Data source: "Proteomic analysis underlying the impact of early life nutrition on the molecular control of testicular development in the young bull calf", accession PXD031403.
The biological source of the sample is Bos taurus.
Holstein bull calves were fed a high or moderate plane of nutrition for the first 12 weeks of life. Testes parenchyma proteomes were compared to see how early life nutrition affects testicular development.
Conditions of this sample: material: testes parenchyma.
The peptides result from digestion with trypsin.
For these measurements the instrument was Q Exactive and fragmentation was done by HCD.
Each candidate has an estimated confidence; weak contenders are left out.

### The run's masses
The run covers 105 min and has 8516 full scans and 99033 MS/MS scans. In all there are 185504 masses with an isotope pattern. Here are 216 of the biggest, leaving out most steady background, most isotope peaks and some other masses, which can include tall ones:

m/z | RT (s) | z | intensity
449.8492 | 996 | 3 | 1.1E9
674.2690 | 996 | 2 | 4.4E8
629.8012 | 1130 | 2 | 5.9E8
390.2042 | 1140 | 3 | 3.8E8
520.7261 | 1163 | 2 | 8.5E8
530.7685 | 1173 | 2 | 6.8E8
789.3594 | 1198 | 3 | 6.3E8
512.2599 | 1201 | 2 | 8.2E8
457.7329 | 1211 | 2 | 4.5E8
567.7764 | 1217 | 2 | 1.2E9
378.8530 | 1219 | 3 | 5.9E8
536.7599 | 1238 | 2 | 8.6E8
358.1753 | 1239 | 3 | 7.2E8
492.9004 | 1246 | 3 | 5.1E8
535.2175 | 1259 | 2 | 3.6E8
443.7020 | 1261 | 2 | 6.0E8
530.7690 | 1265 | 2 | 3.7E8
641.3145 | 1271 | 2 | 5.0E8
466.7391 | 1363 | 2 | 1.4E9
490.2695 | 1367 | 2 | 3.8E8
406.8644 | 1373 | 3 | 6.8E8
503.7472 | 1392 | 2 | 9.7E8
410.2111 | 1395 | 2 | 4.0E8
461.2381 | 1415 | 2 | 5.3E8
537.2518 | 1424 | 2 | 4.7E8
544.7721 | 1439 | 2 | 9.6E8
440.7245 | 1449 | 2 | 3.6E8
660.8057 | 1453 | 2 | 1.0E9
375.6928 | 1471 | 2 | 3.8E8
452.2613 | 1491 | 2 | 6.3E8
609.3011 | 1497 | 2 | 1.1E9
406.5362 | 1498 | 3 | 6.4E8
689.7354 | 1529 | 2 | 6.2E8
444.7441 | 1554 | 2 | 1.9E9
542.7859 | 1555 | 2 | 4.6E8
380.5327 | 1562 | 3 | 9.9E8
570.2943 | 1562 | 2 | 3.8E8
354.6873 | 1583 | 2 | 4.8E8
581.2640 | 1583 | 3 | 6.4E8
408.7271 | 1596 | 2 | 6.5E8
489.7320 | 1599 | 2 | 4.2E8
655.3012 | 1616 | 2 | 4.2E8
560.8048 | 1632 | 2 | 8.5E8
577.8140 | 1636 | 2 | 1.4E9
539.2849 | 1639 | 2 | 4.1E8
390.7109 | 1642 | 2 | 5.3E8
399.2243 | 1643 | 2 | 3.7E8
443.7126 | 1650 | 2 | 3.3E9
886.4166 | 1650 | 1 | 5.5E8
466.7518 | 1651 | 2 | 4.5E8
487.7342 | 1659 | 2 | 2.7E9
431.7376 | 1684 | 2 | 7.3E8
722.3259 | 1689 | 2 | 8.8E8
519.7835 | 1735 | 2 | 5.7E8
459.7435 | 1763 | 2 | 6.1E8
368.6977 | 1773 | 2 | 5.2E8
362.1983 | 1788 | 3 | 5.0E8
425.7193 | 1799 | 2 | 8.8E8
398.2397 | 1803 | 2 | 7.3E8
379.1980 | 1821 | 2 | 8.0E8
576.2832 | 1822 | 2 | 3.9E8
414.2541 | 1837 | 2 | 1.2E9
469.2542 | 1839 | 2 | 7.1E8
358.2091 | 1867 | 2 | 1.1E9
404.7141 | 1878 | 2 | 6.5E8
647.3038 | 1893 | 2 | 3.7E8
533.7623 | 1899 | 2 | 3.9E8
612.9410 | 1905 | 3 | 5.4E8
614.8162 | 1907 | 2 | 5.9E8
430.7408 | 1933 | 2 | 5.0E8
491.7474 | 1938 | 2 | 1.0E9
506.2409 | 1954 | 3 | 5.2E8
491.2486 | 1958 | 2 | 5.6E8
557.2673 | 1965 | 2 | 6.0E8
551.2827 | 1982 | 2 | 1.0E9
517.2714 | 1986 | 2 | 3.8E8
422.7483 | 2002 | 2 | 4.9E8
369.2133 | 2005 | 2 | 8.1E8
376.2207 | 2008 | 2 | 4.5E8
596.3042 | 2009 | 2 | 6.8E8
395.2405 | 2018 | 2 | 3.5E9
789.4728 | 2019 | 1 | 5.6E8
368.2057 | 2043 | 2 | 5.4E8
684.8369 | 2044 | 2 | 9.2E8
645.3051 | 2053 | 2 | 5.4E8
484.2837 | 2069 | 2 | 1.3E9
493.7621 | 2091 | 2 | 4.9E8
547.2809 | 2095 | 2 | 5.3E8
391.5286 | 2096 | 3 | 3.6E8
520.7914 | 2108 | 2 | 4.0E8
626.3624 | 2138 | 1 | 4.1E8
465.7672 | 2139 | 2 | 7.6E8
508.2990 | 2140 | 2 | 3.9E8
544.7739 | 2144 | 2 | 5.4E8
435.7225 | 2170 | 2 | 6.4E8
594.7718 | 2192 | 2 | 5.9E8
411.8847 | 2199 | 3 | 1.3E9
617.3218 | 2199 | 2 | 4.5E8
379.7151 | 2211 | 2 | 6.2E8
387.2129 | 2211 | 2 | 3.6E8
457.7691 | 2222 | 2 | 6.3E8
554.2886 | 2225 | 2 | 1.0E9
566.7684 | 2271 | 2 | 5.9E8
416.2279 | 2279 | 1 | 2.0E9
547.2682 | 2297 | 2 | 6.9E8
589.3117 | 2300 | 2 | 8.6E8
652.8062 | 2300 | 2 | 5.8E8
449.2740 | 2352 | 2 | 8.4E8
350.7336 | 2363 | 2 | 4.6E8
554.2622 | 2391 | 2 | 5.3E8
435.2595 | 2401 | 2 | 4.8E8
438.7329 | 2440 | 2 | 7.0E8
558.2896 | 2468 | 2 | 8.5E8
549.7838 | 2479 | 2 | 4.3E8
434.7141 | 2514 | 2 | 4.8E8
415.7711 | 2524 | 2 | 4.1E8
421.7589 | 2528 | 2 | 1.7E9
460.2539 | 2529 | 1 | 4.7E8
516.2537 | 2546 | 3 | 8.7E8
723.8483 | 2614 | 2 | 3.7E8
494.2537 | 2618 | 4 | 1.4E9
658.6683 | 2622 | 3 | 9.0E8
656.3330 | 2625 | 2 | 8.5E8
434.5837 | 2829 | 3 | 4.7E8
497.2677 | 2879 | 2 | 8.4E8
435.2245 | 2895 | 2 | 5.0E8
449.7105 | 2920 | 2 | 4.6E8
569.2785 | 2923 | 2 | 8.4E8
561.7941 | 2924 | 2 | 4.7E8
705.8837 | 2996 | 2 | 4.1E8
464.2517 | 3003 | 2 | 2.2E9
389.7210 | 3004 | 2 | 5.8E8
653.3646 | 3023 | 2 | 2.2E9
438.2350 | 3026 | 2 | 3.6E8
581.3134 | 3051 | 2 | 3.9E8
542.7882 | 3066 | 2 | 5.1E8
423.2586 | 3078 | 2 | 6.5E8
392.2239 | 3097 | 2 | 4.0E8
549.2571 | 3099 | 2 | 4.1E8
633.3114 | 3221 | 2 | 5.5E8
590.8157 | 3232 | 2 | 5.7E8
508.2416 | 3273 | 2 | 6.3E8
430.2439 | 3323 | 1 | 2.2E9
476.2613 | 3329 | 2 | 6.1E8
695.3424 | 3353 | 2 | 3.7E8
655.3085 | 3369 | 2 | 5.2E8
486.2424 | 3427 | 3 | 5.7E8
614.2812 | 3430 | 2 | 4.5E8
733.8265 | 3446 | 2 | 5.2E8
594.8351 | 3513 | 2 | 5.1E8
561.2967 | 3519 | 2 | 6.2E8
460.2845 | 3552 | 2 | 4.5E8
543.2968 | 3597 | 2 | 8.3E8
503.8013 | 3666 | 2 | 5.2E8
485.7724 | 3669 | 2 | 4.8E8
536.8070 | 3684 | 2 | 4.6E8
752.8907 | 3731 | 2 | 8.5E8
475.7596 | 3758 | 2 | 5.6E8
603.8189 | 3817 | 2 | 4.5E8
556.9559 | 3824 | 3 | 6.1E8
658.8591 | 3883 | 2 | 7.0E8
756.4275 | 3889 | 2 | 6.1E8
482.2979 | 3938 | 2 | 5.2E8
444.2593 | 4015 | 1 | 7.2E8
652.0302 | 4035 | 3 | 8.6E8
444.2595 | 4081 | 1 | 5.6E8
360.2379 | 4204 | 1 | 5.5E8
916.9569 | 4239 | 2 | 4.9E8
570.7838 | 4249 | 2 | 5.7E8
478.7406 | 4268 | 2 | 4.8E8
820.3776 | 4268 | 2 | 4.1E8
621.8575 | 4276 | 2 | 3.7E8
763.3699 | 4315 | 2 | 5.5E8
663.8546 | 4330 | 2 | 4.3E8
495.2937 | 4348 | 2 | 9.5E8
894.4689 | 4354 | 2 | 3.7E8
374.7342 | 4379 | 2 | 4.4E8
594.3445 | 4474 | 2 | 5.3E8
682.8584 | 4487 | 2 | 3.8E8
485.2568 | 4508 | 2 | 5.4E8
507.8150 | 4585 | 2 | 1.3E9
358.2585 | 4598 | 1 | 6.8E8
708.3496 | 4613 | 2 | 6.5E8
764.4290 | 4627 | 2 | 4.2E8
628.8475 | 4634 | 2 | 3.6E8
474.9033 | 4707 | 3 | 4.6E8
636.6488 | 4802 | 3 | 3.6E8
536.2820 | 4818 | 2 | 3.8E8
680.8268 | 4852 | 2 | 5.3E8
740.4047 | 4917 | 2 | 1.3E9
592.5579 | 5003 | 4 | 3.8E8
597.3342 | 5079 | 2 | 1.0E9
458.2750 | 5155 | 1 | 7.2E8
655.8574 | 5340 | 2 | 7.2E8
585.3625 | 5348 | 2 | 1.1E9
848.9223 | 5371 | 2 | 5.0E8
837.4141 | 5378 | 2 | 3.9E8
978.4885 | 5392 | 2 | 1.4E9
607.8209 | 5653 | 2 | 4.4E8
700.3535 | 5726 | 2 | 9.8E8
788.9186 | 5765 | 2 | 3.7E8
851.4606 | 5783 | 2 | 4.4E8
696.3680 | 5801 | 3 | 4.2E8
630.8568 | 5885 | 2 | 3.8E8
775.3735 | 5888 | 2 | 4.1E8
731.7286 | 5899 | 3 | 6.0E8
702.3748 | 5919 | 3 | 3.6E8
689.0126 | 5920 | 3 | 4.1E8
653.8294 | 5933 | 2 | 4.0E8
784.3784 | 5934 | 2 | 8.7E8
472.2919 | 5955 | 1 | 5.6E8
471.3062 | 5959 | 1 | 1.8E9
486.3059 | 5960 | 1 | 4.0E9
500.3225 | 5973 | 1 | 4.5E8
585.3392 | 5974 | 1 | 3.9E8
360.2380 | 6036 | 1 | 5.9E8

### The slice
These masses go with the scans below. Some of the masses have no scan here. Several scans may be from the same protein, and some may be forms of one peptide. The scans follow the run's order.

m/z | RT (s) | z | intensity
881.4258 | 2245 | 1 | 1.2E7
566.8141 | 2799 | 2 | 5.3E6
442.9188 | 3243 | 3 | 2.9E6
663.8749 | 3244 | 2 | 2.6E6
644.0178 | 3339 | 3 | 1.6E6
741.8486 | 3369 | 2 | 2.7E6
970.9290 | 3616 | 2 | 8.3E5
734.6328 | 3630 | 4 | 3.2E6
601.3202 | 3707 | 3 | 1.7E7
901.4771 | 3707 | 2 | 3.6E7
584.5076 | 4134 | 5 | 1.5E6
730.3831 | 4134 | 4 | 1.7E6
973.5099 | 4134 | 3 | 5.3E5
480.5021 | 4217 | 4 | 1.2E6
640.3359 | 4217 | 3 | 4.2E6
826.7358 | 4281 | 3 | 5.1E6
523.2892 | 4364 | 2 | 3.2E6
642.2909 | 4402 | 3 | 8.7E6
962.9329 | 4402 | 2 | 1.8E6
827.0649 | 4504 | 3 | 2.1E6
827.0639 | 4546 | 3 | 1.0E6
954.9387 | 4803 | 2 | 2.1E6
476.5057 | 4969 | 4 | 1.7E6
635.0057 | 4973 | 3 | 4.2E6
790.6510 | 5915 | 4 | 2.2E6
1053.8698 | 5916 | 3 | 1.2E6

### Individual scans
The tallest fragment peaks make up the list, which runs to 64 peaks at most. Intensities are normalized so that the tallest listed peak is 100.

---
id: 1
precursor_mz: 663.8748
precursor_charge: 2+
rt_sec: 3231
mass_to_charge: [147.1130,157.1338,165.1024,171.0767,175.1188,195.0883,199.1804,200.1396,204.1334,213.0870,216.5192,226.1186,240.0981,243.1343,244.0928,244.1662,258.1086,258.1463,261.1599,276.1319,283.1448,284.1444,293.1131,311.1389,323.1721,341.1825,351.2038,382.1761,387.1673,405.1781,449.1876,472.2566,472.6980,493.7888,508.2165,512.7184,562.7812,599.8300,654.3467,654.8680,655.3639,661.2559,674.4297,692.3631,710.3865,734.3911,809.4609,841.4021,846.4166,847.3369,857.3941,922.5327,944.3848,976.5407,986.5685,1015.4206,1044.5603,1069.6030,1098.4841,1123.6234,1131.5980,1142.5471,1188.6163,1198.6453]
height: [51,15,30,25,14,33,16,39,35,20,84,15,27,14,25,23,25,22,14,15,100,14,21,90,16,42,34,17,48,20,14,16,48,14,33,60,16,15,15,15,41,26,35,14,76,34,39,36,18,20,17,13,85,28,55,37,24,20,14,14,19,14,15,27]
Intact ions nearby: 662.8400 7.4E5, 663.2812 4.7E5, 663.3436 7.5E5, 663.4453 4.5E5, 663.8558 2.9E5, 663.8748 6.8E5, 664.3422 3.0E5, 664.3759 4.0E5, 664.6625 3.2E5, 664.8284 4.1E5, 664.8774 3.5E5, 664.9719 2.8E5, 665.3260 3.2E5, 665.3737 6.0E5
Peaks accounted for: y1 +K (147.1130), y2 +G (204.1334), y3 +F (351.2038), y6 +PLL (674.4297), y9 +PSQ (986.5685), y9^2 (493.7888), y11 +PD (1198.6453), y11^2 (599.8300), b3 +KPD (341.1825), b9 (976.5407), b10 +F (1123.6234), b3-H2O (323.1721), prec-H2O^2 (654.8680), prec-NH3^2 (655.3639)
Peptide: KPDPSQPLLFGK [near certain, 99%]
Source protein: Branched-chain-amino-acid aminotransferase, mitochondrial (BCAT2, Q5EA40)

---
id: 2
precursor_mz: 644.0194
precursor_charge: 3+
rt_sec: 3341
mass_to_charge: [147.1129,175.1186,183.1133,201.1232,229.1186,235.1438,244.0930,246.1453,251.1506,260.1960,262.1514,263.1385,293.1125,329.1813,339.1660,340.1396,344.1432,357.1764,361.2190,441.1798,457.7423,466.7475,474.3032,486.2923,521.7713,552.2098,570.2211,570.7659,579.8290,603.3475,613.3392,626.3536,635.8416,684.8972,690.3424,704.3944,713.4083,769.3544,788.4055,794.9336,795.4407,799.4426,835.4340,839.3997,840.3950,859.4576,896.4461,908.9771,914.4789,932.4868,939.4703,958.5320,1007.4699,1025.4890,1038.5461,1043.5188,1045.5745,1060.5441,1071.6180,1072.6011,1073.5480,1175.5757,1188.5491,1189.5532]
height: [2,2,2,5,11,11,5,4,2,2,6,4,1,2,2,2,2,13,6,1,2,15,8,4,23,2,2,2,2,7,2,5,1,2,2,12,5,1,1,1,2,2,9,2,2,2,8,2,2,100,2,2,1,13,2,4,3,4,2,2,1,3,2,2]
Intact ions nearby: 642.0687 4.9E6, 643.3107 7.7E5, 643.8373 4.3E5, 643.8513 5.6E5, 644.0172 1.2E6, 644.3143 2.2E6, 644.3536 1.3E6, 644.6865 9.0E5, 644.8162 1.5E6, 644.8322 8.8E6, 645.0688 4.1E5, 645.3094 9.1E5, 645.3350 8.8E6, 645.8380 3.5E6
Peaks accounted for: y1 +K (147.1129), y4 +AQK (474.3032), y5 +E (603.3475), y7 +QQ (859.4576), y8 +V (958.5320), y9 +L (1071.6180), y12^2 +PTV (684.8972), y13^2 +G (713.4083), y14^2 +Y (794.9336), y17^2 +GGN (908.9771), y13-H2O^2 (704.3944), y14^2 isotope (795.4407)
Peptide: LGGNYGPTVLVQQEAQKK [very likely, 90%]
Source protein: Branched-chain-amino-acid aminotransferase, mitochondrial (BCAT2, Q5EA40)
Further peaks fit a co-eluting peptide: LDQPMTEIVSR [z=2] - y1 (175.1186), b2 (229.1186), y2 (262.1514), b3 (357.1764), y3 (361.2190), y7 (835.4340), y8 (932.4868), y9 (1060.5441), y10 (1175.5757)

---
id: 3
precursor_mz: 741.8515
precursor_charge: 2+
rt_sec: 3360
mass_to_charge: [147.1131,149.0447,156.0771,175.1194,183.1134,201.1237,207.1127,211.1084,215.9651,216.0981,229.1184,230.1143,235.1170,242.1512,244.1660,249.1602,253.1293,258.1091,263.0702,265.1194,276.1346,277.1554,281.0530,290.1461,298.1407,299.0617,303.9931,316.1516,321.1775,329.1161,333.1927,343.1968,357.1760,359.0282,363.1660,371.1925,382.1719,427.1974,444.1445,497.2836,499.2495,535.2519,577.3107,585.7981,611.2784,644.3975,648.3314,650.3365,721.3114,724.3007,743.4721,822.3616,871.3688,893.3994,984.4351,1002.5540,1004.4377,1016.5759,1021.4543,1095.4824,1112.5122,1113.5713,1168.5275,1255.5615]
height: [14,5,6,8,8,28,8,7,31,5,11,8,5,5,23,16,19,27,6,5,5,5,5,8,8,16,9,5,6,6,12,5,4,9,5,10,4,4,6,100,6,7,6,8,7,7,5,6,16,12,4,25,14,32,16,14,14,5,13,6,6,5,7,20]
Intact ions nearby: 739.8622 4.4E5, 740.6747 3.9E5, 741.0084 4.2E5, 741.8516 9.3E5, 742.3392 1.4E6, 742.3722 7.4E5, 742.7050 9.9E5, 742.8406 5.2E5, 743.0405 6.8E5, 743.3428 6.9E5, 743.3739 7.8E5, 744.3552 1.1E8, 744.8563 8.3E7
Peaks accounted for: y1 +H (156.0771), y2 +P (253.1293), y3 +E (382.1719), y5 +TQ (611.2784), y7 +EM (871.3688), y8 +L (984.4351), y9 +Q (1112.5122), b3 +AAD (258.1091), b4 +L (371.1925), b5 +Q (499.2495), y2-H2O (235.1170), y6-H2O (724.3007), y9-NH3 (1095.4824), a3 (230.1143), a4 (343.1968)
Peptide: AADLQLEMTQEPH [near certain, 99%]
Source protein: Branched-chain-amino-acid aminotransferase, mitochondrial (BCAT2, Q5EA40)

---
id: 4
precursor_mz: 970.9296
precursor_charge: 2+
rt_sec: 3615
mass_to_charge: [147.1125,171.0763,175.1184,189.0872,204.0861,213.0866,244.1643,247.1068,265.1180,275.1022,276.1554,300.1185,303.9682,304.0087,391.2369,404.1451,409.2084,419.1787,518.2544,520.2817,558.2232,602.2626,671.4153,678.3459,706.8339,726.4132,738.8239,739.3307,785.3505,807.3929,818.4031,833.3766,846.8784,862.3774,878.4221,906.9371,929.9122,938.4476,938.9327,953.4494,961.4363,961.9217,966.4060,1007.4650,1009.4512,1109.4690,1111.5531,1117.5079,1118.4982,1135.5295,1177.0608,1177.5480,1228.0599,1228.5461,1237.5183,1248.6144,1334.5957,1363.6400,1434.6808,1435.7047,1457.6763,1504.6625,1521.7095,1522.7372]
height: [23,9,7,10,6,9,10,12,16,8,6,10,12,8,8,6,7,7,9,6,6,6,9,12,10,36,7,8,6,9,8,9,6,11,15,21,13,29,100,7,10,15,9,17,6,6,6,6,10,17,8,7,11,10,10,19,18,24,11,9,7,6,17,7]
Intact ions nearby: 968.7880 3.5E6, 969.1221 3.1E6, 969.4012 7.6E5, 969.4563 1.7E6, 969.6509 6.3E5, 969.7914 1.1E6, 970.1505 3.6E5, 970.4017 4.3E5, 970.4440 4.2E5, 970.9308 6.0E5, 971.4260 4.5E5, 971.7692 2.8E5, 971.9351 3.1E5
Peaks accounted for: y1 +K (147.1125), y2 +E (276.1554), y4 +NQ (518.2544), y6 +EW (833.3766), y11^2 (738.8239), y13^2 +TD (846.8784), b5 (602.2626), b7 +M(+15.99)L (862.3774), b10 +M(+15.99)VE (1237.5183), y11-CH4SO^2 (706.8339), prec-CH4SO^2 (938.9327), prec-H2O^2 (961.9217), y11^2 isotope (739.3307)
Peptide: TFTDHM(+15.99)LM(+15.99)VEWNQEK [very likely, 90%]
Source protein: Branched-chain-amino-acid aminotransferase, mitochondrial (BCAT2, Q5EA40)
Further peaks fit a co-eluting peptide: STETSADLQEAESAEMLK [z=2] - b2 (189.0872), y3 (391.2369), b4 (419.1787), y4 (520.2817), y6 (678.3459), y7 (807.3929), y8 (878.4221), y9 (1007.4650), y10 (1135.5295), y11 (1248.6144), y12 (1363.6400), y13 (1434.6808), y14 (1521.7095)

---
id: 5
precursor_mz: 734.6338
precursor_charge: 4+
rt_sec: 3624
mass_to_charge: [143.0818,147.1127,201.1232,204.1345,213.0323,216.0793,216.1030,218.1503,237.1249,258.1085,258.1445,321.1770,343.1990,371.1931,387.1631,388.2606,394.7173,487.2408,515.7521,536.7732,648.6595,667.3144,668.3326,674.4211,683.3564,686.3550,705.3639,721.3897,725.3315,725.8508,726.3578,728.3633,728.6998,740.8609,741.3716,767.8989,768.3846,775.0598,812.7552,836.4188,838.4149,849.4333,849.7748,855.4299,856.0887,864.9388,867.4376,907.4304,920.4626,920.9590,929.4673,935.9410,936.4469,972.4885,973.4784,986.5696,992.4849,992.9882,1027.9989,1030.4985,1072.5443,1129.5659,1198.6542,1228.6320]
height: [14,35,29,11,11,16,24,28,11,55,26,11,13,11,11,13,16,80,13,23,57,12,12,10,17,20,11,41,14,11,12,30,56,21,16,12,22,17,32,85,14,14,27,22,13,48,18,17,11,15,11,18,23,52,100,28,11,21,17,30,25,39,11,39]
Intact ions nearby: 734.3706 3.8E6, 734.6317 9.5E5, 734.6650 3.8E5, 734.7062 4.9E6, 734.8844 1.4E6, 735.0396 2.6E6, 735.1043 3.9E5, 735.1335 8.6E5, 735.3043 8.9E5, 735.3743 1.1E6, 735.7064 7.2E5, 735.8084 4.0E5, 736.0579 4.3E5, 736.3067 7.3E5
Peaks accounted for: y1 +K (147.1127), y2 +G (204.1345), y6 (674.4211), y9 +PSQ (986.5696), y11 +PD (1198.6542), y20^3 (775.0598), y21^3 +L (812.7552), y22^3 +Q (855.4299), b2 +AA (143.0818), b3 +D (258.1085), b4 +L (371.1931), b7 +QLE (741.3716), a4 (343.1990)
Peptide: AADLQLEM(+15.99)TQEPHKKPDPSQPLLFGK picked at isotope +1 [toss-up, 55%]; alternatively AADLQLEMTQEP(+15.99)HKKPDPSQPLLFGK picked at isotope +1 [long shot, 25%]
The fragments leave the site open.
Source protein: Branched-chain-amino-acid aminotransferase, mitochondrial (BCAT2, Q5EA40)

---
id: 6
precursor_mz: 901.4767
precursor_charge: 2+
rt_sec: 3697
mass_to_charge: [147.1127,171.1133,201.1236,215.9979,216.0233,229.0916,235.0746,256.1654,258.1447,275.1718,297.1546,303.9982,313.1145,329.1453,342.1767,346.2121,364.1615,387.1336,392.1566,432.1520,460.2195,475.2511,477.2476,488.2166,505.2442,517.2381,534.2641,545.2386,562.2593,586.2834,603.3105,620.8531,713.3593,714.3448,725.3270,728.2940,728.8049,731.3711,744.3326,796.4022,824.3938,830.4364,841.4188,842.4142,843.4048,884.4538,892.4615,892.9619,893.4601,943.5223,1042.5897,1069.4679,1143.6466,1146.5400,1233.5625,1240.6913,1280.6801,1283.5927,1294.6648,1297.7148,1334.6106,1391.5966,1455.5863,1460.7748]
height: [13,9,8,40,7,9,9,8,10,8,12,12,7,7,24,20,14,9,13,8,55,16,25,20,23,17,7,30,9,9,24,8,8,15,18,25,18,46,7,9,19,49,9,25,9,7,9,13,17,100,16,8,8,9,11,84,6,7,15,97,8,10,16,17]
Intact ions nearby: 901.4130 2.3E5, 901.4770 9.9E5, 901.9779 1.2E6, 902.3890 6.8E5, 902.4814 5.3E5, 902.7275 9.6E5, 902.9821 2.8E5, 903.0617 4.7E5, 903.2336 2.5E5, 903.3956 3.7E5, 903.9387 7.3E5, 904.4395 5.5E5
Against scan 2, this peptide measures about 128.10 Da lighter. Recurring here: scan 2's y1. Shifted by that mass: that scan's y4 to 346.2121 (y3 here), y5 to 475.2511 (y4 here), y7 to 731.3711 (y6 here), y8 to 830.4364 (y7 here), y9 to 943.5223 (y8 here).
Peaks accounted for: y1 +K (147.1127), y2 +Q (275.1718), y3 +A (346.2121), y4 +E (475.2511), y5 +Q (603.3105), y6 +Q (731.3711), y7 +V (830.4364), y8 +L (943.5223), y9 +V (1042.5897), y10 +T (1143.6466), y11 +P (1240.6913), y11^2 (620.8531), y12 +G (1297.7148), y13 +Y (1460.7748), b2 +LG (171.1133), b4 +GN (342.1767), b5 +Y (505.2442), b6 +G (562.2593), y2-NH3 (258.1447), y5-NH3 (586.2834), y6-H2O (713.3593), y6-NH3 (714.3448), y12-NH3 (1280.6801), b5-NH3 (488.2166), b6-NH3 (545.2386), b9-H2O (841.4188), b9-NH3 (842.4142), a5 (477.2476), a6 (534.2641), prec-H2O^2 (892.4615), prec-NH3^2 (892.9619), internal-TV (201.1236), internal-GGN (229.0916), internal-QEA (329.1453), internal-GGNY (392.1566), prec-NH3^2 isotope (893.4601)
Peptide: LGGNYGPTVLVQQEAQK [near certain, 99%]
Source protein: Branched-chain-amino-acid aminotransferase, mitochondrial (BCAT2, Q5EA40)

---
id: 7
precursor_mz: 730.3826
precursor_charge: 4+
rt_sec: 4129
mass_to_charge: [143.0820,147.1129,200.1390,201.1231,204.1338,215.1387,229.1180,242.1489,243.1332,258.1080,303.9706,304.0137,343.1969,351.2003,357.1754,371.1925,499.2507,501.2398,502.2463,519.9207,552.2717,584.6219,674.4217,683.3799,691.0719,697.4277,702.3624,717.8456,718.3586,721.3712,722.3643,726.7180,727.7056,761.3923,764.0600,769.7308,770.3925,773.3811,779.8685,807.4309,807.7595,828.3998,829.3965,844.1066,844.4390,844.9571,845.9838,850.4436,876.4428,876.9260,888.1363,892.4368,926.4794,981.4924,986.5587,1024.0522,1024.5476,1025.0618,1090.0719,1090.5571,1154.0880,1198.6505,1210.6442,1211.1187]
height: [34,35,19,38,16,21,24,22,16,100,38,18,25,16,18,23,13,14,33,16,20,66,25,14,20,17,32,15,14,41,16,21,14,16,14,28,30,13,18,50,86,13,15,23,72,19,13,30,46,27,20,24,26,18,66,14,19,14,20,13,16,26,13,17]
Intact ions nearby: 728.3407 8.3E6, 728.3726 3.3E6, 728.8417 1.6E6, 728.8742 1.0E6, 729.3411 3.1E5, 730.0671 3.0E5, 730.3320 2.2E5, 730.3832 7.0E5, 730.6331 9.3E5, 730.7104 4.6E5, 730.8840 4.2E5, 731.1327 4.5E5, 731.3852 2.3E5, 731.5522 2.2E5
Against scan 3, the neutral mass is about 1435.81 Da heavier. Shared peaks include that scan's b3, b4 and b5.
Peaks accounted for: y1 +K (147.1129), y2 +G (204.1338), y3 +F (351.2003), y6 +PLL (674.4217), y9 +PSQ (986.5587), y11 +PD (1198.6505), y18^2 (1024.0522), y19^3 +M (726.7180), y20^2 +E (1154.0880), y20^3 (769.7308), y21^2 +L (1210.6442), y21^3 (807.4309), b2 +AA (143.0820), b3 +D (258.1080), b4 +L (371.1925), b5 +Q (499.2507), a4 (343.1969), internal-DLQ (357.1754), y21^3 isotope (807.7595), y18^2 isotope (1024.5476)
Peptide: AADLQLEMTQEPHKKPDPSQPLLFGK [near certain, 99%]
Source protein: Branched-chain-amino-acid aminotransferase, mitochondrial (BCAT2, Q5EA40)

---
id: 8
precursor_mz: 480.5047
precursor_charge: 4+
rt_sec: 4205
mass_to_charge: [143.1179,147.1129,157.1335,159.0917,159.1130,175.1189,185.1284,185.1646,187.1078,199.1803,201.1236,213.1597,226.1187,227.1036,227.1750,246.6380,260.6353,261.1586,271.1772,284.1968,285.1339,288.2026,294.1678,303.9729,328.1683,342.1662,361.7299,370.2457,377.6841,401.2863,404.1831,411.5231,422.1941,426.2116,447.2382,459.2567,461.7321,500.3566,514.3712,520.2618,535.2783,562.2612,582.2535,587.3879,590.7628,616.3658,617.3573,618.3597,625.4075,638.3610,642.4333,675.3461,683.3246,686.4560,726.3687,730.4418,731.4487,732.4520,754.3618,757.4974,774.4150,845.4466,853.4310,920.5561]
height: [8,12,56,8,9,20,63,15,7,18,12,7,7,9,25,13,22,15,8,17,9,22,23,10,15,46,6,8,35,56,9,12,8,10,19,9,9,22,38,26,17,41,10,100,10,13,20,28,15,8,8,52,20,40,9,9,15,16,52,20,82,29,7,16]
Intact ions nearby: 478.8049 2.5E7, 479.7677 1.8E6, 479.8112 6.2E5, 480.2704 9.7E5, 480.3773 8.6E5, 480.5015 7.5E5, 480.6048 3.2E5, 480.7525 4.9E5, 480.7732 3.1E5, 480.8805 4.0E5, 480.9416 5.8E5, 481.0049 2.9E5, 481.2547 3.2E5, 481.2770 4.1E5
Peaks accounted for: y1 +R (175.1189), y2 +L (288.2026), y3 +I (401.2863), y4 +L (514.3712), y5 +Q (642.4333), y6^2 +P (370.2457), b2 +HF (285.1339), b3 +H (422.1941), b4 +I (535.2783), b9^2 (562.2612), b10^2 +G (590.7628), y2-NH3 (271.1772), y5-NH3 (625.4075), y6-NH3^2 (361.7299), b3-H2O (404.1831), b10-NH3^2 (582.2535)
Peptide: HFHIPTM(+15.99)ENGPQLILR [near certain, 99%]
Source protein: Branched-chain-amino-acid aminotransferase, mitochondrial (BCAT2, Q5EA40)
Further peaks fit a co-eluting peptide: RHPEYAVSVLLR [z=3] - b2 (294.1678), y4 (500.3566), b4 (520.2618), y5 (587.3879), b5 (683.3246), y6 (686.4560), b6 (754.3618), y7 (757.4974), b7 (853.4310), y8 (920.5561)

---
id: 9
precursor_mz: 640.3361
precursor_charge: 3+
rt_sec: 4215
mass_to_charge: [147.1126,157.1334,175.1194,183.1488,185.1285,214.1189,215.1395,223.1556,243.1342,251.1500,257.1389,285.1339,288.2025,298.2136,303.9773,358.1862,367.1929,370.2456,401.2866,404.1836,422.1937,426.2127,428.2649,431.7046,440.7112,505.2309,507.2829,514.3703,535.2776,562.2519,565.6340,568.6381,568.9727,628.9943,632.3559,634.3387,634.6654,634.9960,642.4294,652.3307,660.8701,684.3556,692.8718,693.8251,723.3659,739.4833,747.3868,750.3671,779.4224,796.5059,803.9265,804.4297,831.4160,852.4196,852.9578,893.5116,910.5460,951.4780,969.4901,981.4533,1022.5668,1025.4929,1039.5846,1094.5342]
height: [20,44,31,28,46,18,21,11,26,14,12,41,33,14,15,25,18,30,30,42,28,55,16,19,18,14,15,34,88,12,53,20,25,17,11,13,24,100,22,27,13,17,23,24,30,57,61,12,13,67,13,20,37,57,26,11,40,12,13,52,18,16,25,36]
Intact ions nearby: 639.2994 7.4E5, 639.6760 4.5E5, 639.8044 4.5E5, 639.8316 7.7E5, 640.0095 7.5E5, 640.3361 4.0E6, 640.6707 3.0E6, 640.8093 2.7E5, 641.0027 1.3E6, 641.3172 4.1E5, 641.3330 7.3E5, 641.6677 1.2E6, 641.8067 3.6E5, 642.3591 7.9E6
The same neutral mass as scan 8, in a different charge state and at about the same time. Shared peaks include that scan's b4, b9^2, y1, y2, y3, y4, y5 and y6^2.
Peaks accounted for: y1 +R (175.1194), y2 +L (288.2025), y3 +I (401.2866), y4 +L (514.3703), y5 +Q (642.4294), y6 +P (739.4833), y6^2 (370.2456), y7 +G (796.5059), y8 +N (910.5460), y9 +E (1039.5846), y12^2 +PTM(+15.99) (692.8718), b2 +HF (285.1339), b3 +H (422.1937), b4 +I (535.2776), b6^2 +PT (367.1929), b7^2 +M(+15.99) (440.7112), b8^2 +E (505.2309), b9^2 +N (562.2519), y8-NH3 (893.5116), y9-NH3 (1022.5668), y12-CH4SO^2 (660.8701), y12-NH3^2 (684.3556), b3-H2O (404.1836), b6-H2O^2 (358.1862), b7-H2O^2 (431.7046), a2 (257.1389), a4 (507.2829), prec-H2O^3 (634.3387), prec-NH3^3 (634.6654), internal-HI-CO (223.1556), internal-HI (251.1500)
Peptide: HFHIPTM(+15.99)ENGPQLILR [near certain, 99%]
Source protein: Branched-chain-amino-acid aminotransferase, mitochondrial (BCAT2, Q5EA40)
Further peaks fit a co-eluting peptide: ALLEEAYDNLK [z=2] - y1 (147.1126), b2 (185.1285), b3 (298.2136), y5 (652.3307), y6 (723.3659), y8 (981.4533), y9 (1094.5342)

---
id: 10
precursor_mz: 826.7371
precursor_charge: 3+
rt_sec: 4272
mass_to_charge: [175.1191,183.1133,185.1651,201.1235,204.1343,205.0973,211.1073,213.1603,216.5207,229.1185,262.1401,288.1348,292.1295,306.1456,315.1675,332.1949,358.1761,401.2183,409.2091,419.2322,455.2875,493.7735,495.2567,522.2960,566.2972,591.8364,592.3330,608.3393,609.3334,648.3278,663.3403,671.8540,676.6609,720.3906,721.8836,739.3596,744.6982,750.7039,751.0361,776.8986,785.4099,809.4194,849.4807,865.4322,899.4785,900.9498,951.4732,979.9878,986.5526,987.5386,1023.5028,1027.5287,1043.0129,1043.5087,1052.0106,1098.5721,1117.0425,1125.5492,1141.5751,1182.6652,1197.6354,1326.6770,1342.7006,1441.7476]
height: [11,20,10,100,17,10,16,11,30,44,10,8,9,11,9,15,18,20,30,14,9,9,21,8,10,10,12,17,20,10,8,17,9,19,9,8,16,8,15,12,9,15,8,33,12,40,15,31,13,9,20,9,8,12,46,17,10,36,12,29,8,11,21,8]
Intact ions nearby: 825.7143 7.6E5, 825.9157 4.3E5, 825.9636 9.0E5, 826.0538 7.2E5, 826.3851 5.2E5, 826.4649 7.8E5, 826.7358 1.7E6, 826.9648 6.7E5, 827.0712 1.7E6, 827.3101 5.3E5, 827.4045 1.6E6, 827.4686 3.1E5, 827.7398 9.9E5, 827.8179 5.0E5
Peaks accounted for: y2 +GK (204.1343), y3 +Q (332.1949), y4 +Y (495.2567), y5 +L (608.3393), y7 +QI (849.4807), y8 +H (986.5526), y8^2 (493.7735), y10 +PV (1182.6652), y10^2 (591.8364), y11 +C(+57.02) (1342.7006), y11^2 (671.8540), y12 +V (1441.7476), y13^2 +Q (785.4099), y14^2 +C(+57.02) (865.4322), y15^2 +A (900.9498), y16^2 +T (951.4732), y17^2 +G (979.9878), y18^2 +S (1023.5028), y19^2 +G (1052.0106), y20^2 +F (1125.5492), y20^3 (750.7039), b2 +EV (229.1185), y3-NH3 (315.1675), y11-NH3^2 (663.3403), y13-NH3^2 (776.8986), y19-H2O^2 (1043.0129), y19-NH3^2 (1043.5087), y20-NH3^2 (1117.0425), b2-H2O (211.1073), b3-H2O (358.1761), a2 (201.1235), internal-FG (205.0973), internal-YQ (292.1295), y10^2 isotope (592.3330), y20^3 isotope (751.0361)
Peptide: EVFGSGTAC(+57.02)QVC(+57.02)PVHQILYQGK [near certain, 99%]
Source protein: Branched-chain-amino-acid aminotransferase, mitochondrial (BCAT2, Q5EA40)

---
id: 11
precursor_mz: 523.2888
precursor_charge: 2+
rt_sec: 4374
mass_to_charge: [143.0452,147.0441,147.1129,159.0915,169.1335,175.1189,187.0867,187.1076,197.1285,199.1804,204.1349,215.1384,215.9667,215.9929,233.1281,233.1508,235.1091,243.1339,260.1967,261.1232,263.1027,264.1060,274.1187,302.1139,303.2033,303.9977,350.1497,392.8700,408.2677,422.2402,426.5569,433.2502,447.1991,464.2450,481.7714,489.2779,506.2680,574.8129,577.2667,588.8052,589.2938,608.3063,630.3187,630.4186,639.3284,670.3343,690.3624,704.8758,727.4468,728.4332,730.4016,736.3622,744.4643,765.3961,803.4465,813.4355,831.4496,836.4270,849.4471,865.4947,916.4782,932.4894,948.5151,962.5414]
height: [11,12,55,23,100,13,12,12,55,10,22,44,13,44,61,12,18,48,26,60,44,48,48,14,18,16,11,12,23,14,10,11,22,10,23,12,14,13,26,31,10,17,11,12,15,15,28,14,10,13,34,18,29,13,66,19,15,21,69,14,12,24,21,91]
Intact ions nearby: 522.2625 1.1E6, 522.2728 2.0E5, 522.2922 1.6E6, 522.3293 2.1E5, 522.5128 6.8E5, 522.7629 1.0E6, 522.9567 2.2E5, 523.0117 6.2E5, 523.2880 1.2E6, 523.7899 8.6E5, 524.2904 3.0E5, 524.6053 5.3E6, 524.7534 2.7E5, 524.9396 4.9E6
Peaks accounted for: y1 +R (175.1189), y5 (690.3624), y6 +L (803.4465), y7 +E (932.4894), b2 +IE (243.1339), a2 (215.1384)
Peptide: IELLEC(+57.02)IR [very likely, 90%]
Source protein: Branched-chain-amino-acid aminotransferase, mitochondrial (BCAT2, Q5EA40)

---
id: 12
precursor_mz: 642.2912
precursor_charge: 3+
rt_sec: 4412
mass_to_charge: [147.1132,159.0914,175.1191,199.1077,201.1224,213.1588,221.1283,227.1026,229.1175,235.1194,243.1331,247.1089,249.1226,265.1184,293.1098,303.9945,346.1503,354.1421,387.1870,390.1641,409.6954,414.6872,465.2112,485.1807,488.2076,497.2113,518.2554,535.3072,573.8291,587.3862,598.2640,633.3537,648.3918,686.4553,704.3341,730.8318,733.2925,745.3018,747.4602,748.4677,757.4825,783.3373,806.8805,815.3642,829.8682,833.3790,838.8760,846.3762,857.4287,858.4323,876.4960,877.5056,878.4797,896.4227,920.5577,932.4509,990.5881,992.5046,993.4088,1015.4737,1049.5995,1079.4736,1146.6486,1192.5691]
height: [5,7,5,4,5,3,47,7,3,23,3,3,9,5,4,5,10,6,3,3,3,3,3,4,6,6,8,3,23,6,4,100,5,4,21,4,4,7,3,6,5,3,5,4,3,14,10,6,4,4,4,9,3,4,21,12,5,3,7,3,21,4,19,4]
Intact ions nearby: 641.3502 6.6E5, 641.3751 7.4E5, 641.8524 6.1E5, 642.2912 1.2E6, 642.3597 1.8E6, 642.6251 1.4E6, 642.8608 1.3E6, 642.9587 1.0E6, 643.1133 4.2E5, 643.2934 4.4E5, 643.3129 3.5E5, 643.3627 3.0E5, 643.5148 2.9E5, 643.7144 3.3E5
Relative to scan 4, this peptide measures about 15.99 Da lighter. The peaks in common include scan 4's y1, y4 and y6. Moved by the same mass, divided by the ion's charge: scan 4's b7 to 846.3762, y11^2 to 730.8318, y13^2 to 838.8760.
Peaks accounted for: y1 +K (147.1132), y4 +NQE (518.2554), y5 +W (704.3341), y6 +E (833.3790), y7 +V (932.4509), y8 +M(+15.99) (1079.4736), y9 +L (1192.5691), y11^2 +HM (730.8318), y13^2 +TD (838.8760), b2 +TF (249.1226), b6 (733.2925), b7 +L (846.3762), b8 +M(+15.99) (993.4088), b8^2 (497.2113), y3-NH3 (387.1870), y6-H2O (815.3642), y13-H2O^2 (829.8682), b7-H2O^2 (414.6872), b8-H2O^2 (488.2076), a2 (221.1283), internal-TDH (354.1421), internal-TDHM (485.1807), immonium W (159.0914)
Peptide: TFTDHMLM(+15.99)VEWNQEK [near certain, 99%]
Source protein: Branched-chain-amino-acid aminotransferase, mitochondrial (BCAT2, Q5EA40)
Further peaks fit a co-eluting peptide: HPEYAVSVLLR [z=2] - y1 (175.1191), b2 (235.1194), y5 (587.3862), b5 (598.2640), y6 (686.4553), y8 (920.5577), y9 (1049.5995), y10 (1146.6486)

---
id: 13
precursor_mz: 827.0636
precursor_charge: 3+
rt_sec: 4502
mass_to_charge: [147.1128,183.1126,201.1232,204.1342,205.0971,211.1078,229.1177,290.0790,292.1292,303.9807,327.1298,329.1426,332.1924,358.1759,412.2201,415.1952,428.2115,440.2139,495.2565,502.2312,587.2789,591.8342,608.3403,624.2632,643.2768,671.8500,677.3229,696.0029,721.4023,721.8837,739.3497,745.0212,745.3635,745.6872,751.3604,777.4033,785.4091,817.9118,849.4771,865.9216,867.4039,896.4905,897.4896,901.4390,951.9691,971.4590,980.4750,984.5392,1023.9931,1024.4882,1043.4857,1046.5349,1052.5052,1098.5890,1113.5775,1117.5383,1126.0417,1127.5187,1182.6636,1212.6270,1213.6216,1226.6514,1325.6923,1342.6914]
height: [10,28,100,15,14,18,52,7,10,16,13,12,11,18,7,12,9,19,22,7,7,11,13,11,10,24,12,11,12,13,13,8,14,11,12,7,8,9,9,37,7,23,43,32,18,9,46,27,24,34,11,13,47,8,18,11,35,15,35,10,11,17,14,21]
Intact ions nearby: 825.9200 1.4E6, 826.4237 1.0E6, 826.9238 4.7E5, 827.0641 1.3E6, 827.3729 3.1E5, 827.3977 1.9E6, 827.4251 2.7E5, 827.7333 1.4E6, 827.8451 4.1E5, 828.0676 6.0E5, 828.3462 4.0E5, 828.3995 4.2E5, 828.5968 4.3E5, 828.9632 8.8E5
Compared with scan 10, the neutral mass is about 0.98 Da heavier. Shared peaks include scan 10's y3, y4, y5, y7, y10, y10^2, y11 and y11^2. Moved by the same mass, divided by the ion's charge: scan 10's y14^2 to 865.9216, y15^2 to 901.4390, y16^2 to 951.9691, y17^2 to 980.4750, y18^2 to 1023.9931.
Peaks accounted for: y1 +K (147.1128), y2 +G (204.1342), y3 +Q (332.1924), y4 +Y (495.2565), y5 +L (608.3403), y7 +QI (849.4771), y10 +PVH (1182.6636), y10^2 (591.8342), y11 +C(+57.02) (1342.6914), y11^2 (671.8500), y14^2 +C(+57.02)Q(+0.98)V (865.9216), y15^2 +A (901.4390), y16^2 +T (951.9691), y17^2 +G (980.4750), y18^2 +S (1023.9931), y19^2 +G (1052.5052), y20^2 +F (1126.0417), b2 +EV (229.1177), b2-H2O (211.1078), b3-H2O (358.1759), b4-H2O (415.1952), b5-H2O (502.2312), a2 (201.1232), internal-FG (205.0971), internal-C(+57.02)Q(+0.98) (290.0790), internal-YQ (292.1292), y18^2 isotope (1024.4882)
Peptide: EVFGSGTAC(+57.02)Q(+0.98)VC(+57.02)PVHQILYQGK [very likely, 90%]
Source protein: Branched-chain-amino-acid aminotransferase, mitochondrial (BCAT2, Q5EA40)

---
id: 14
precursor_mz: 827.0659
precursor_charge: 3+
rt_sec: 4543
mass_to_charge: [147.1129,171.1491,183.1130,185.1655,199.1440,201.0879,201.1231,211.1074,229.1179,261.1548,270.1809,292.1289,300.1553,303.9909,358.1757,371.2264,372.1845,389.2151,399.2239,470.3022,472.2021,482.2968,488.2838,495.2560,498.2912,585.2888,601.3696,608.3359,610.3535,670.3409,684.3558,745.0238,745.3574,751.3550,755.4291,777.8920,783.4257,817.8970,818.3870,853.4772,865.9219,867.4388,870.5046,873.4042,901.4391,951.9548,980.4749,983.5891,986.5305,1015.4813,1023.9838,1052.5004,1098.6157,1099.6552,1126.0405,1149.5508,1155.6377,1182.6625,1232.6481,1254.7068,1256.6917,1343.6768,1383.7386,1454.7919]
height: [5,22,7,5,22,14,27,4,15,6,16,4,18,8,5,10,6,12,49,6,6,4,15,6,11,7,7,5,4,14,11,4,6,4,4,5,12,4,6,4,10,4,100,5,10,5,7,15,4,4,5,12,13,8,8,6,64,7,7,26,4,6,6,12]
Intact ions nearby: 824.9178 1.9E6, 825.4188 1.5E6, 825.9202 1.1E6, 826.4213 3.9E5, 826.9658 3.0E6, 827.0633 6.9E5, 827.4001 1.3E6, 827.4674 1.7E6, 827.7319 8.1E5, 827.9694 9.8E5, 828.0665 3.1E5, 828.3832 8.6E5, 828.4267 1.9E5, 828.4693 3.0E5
Same precursor as scan 13. The peaks in common include scan 13's y10, y14^2, y15^2, y16^2, y17^2, y18^2, y19^2 and y20^2.
Peaks accounted for: y1 +K (147.1129), y4 +YQG (495.2560), y5 +L (608.3359), y10 (1182.6625), y14^2 (865.9219), y15^2 +A (901.4391), y16^2 +T (951.9548), y17^2 +G (980.4749), y18^2 +S (1023.9838), y19^2 +G (1052.5004), y20^2 +F (1126.0405), b2 +EV (229.1179), y18-NH3^2 (1015.4813), b2-H2O (211.1074), b3-H2O (358.1757), a2 (201.1231)
Peptide: EVFGSGTAC(+57.02)Q(+0.98)VC(+57.02)PVHQILYQGK [very likely, 90%]; alternatively EVFGSGTAC(+57.02)QVC(+57.02)PVHQ(+0.98)ILYQGK [long shot, 5%]
The fragments leave the site open.
Source protein: Branched-chain-amino-acid aminotransferase, mitochondrial (BCAT2, Q5EA40)

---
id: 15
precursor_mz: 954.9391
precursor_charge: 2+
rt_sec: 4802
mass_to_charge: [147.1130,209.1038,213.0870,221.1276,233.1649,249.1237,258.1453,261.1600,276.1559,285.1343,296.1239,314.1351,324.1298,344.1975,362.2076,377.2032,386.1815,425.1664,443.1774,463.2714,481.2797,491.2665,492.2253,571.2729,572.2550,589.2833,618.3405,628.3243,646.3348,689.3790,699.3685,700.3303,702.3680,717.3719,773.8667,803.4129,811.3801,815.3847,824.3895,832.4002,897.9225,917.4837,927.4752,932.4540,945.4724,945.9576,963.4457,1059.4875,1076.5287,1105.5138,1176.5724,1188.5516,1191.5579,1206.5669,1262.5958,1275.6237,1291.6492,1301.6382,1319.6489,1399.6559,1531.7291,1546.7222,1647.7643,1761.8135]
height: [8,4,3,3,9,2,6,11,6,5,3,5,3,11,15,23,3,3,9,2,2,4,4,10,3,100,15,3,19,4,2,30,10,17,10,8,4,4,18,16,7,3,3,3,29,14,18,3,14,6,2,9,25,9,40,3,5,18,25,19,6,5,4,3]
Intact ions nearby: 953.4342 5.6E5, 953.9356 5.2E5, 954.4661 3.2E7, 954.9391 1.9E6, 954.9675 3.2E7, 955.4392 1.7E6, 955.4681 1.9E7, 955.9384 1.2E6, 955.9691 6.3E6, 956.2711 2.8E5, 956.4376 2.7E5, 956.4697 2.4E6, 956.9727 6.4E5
Relative to scan 12, this peptide measures about 15.99 Da lighter. The peaks in common include that scan's b2, y1 and y7. Shifted by that mass: that scan's y9 to 1176.5724.
Peaks accounted for: y1 +K (147.1130), y2 +E (276.1559), y7 (932.4540), y9 +LM (1176.5724), b2 +TF (249.1237), y2-H2O (258.1453), a2 (221.1276)
Peptide: TFTDHMLMVEWNQEK [very likely, 90%]
Source protein: Branched-chain-amino-acid aminotransferase, mitochondrial (BCAT2, Q5EA40)
Further peaks fit a co-eluting peptide: LFTFHADIC(+57.02)TLPDTEK [z=2] - b2 (261.1600), b3 (362.2076), y3 (377.2032), y5 (589.2833), b5 (646.3348), y6 (702.3680), b6 (717.3719), y7 (803.4129), b7 (832.4002), y8 (963.4457), y9 (1076.5287), b9 (1105.5138), y10 (1191.5579), b10 (1206.5669), y11 (1262.5958), b11 (1319.6489), y12 (1399.6559), b13 (1531.7291), y13 (1546.7222), y14 (1647.7643), b15 (1761.8135)

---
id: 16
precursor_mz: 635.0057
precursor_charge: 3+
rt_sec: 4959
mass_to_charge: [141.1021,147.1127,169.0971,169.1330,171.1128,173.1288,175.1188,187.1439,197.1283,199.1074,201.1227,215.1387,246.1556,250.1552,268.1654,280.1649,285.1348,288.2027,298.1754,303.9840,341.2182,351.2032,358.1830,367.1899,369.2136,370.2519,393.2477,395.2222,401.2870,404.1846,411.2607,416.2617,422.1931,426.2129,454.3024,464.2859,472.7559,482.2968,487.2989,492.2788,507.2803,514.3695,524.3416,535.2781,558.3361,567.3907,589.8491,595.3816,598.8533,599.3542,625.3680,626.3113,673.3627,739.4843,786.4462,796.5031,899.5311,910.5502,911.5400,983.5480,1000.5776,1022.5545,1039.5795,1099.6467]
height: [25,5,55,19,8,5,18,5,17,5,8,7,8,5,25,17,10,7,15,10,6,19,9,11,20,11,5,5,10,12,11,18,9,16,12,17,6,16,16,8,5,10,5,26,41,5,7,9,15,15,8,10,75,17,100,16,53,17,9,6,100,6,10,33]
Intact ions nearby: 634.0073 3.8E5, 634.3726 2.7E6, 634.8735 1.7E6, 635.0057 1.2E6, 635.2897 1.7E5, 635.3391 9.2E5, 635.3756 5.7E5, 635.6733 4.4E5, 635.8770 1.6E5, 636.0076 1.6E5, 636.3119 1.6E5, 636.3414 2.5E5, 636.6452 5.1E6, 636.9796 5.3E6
Compared with scan 9, the neutral mass is about 15.99 Da lighter. The peaks in common include scan 9's y1, y2, y3, y4, y6, y7, y8 and y9.
Peaks accounted for: y1 +R (175.1188), y2 +L (288.2027), y3 +I (401.2870), y4 +L (514.3695), y6 +PQ (739.4843), y7 +G (796.5031), y8 +N (910.5502), y9 +E (1039.5795), b2 +HF (285.1348), b3 +H (422.1931), b4 +I (535.2781), b6^2 +PT (367.1899), y9-NH3 (1022.5545), b3-H2O (404.1846), b6-H2O^2 (358.1830), a4 (507.2803)
Peptide: HFHIPTMENGPQLILR [near certain, 99%]
Source protein: Branched-chain-amino-acid aminotransferase, mitochondrial (BCAT2, Q5EA40)
Further peaks fit a co-eluting peptide: APVTLLDAAGLAR [z=2] - b2 (169.0971), y2 (246.1556), b3 (268.1654), b4 (369.2136), y4 (416.2617), b5 (482.2968), y5 (487.2989), y6 (558.3361), b6 (595.3816), y7 (673.3627), y8 (786.4462), y9 (899.5311), y10 (1000.5776), y11 (1099.6467)

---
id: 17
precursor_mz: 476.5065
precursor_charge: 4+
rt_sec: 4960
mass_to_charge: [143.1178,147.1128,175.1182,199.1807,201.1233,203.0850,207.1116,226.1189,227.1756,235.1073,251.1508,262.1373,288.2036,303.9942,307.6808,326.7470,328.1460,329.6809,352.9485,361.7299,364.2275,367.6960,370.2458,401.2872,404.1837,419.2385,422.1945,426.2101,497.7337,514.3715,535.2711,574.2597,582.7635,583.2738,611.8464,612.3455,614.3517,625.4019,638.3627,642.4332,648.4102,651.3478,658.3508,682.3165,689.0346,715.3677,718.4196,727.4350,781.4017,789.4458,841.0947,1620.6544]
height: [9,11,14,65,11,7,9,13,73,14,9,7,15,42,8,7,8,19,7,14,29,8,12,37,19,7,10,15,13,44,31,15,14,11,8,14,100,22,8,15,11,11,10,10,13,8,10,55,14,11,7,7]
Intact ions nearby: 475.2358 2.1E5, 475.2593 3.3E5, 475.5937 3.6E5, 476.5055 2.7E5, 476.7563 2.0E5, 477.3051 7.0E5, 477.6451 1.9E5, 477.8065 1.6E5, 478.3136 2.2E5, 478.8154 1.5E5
Same neutral mass as scan 16, in a different charge state and at about the same time. Recurring here: scan 16's b3, b4, y1, y2, y3 and y4.
Peaks accounted for: y1 +R (175.1182), y2 +L (288.2036), y3 +I (401.2872), y4 +L (514.3715), y5 +Q (642.4332), y6^2 +P (370.2458), b3 +HFH (422.1945), b4 +I (535.2711), b10^2 (582.7635), y5-NH3 (625.4019), y6-NH3^2 (361.7299), b3-H2O (404.1837), b6-H2O (715.3677), b10-NH3^2 (574.2597)
Peptide: HFHIPTMENGPQLILR [near certain, 99%]
Source protein: Branched-chain-amino-acid aminotransferase, mitochondrial (BCAT2, Q5EA40)

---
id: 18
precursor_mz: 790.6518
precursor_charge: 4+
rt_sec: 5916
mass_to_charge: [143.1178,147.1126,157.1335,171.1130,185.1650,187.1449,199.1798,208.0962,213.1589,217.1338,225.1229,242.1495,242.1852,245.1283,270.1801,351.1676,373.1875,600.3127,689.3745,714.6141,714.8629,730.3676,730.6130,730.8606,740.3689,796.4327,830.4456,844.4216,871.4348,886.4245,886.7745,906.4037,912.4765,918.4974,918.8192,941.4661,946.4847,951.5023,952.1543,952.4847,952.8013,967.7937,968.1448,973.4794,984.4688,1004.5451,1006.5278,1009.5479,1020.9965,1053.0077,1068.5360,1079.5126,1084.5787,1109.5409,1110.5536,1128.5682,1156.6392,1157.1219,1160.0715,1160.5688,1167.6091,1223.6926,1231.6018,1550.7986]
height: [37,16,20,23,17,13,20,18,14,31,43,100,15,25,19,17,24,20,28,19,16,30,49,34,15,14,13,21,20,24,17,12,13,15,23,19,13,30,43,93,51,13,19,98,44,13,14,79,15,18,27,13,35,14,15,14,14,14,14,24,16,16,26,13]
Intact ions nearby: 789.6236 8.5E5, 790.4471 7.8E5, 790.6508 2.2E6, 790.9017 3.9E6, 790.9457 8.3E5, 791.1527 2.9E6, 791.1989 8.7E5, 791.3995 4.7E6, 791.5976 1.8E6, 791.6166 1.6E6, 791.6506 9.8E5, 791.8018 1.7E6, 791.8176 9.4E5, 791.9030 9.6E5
Peaks accounted for: y1 +K (147.1126), y3 +GM(+15.99) (351.1676), y6 +LFE (740.3689), y9 +SLQ (1068.5360), y10 +Y (1231.6018), y17^2 (984.4688), y18^2 +H (1053.0077), y19^2 +L (1109.5409), y20^2 +T (1160.0715), y25^3 (973.4794), y25^4 (730.3676), b2 +IQ (242.1495), y9-CH4SO (1004.5451), y10-CH4SO (1167.6091), y18-CH4SO^2 (1020.9965), b2-NH3 (225.1229), internal-QPF (373.1875), internal-PFQNL (600.3127), y25^4 isotope (730.6130), y25^4 2nd isotope (730.8606), y20^2 isotope (1160.5688)
Peptide: IQPFQNLTLHPAC(+57.02)SALHYSLQLFEGM(+15.99)K [very likely, 90%]
Source protein: Branched-chain-amino-acid aminotransferase, mitochondrial (BCAT2, Q5EA40)

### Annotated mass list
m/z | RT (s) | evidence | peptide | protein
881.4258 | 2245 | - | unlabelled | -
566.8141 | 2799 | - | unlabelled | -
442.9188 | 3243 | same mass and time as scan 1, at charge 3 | KPDPSQPLLFGK | BCAT2
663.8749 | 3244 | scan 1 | KPDPSQPLLFGK | BCAT2
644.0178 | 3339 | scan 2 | LGGNYGPTVLVQQEAQKK | BCAT2
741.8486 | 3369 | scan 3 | AADLQLEMTQEPH | BCAT2
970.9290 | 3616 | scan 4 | TFTDHM(+15.99)LM(+15.99)VEWNQEK | BCAT2
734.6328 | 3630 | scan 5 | AADLQLEM(+15.99)TQEPHKKPDPSQPLLFGK picked at isotope +1 (site uncertain) | BCAT2
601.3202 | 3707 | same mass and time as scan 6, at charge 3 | LGGNYGPTVLVQQEAQK | BCAT2
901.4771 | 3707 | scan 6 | LGGNYGPTVLVQQEAQK | BCAT2
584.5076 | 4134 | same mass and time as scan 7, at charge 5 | AADLQLEMTQEPHKKPDPSQPLLFGK | BCAT2
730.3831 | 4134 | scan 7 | AADLQLEMTQEPHKKPDPSQPLLFGK | BCAT2
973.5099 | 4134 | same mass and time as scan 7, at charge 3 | AADLQLEMTQEPHKKPDPSQPLLFGK | BCAT2
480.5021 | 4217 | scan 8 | HFHIPTM(+15.99)ENGPQLILR | BCAT2
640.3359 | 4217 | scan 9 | HFHIPTM(+15.99)ENGPQLILR | BCAT2
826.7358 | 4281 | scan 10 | EVFGSGTAC(+57.02)QVC(+57.02)PVHQILYQGK | BCAT2
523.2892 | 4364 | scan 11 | IELLEC(+57.02)IR | BCAT2
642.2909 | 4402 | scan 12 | TFTDHMLM(+15.99)VEWNQEK | BCAT2
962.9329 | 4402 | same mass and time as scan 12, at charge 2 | TFTDHMLM(+15.99)VEWNQEK | BCAT2
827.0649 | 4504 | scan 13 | EVFGSGTAC(+57.02)Q(+0.98)VC(+57.02)PVHQILYQGK | BCAT2
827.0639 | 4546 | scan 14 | EVFGSGTAC(+57.02)Q(+0.98)VC(+57.02)PVHQILYQGK (site uncertain) | BCAT2
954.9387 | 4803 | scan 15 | TFTDHMLMVEWNQEK | BCAT2
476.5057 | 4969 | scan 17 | HFHIPTMENGPQLILR | BCAT2
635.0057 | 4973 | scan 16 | HFHIPTMENGPQLILR | BCAT2
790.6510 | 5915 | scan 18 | IQPFQNLTLHPAC(+57.02)SALHYSLQLFEGM(+15.99)K | BCAT2
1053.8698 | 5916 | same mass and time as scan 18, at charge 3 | IQPFQNLTLHPAC(+57.02)SALHYSLQLFEGM(+15.99)K | BCAT2

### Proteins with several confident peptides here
- Scans 1, 2, 3, 4, 5, 6, 7, 8, 9, 10, 11, 12, 13, 14, 15, 16, 17 and 18: 10 peptides of Branched-chain-amino-acid aminotransferase, mitochondrial (BCAT2, Q5EA40). These scans cover residues 34-74, 81-107, 143-150, 231-248 and 335-372 of its 393 residues.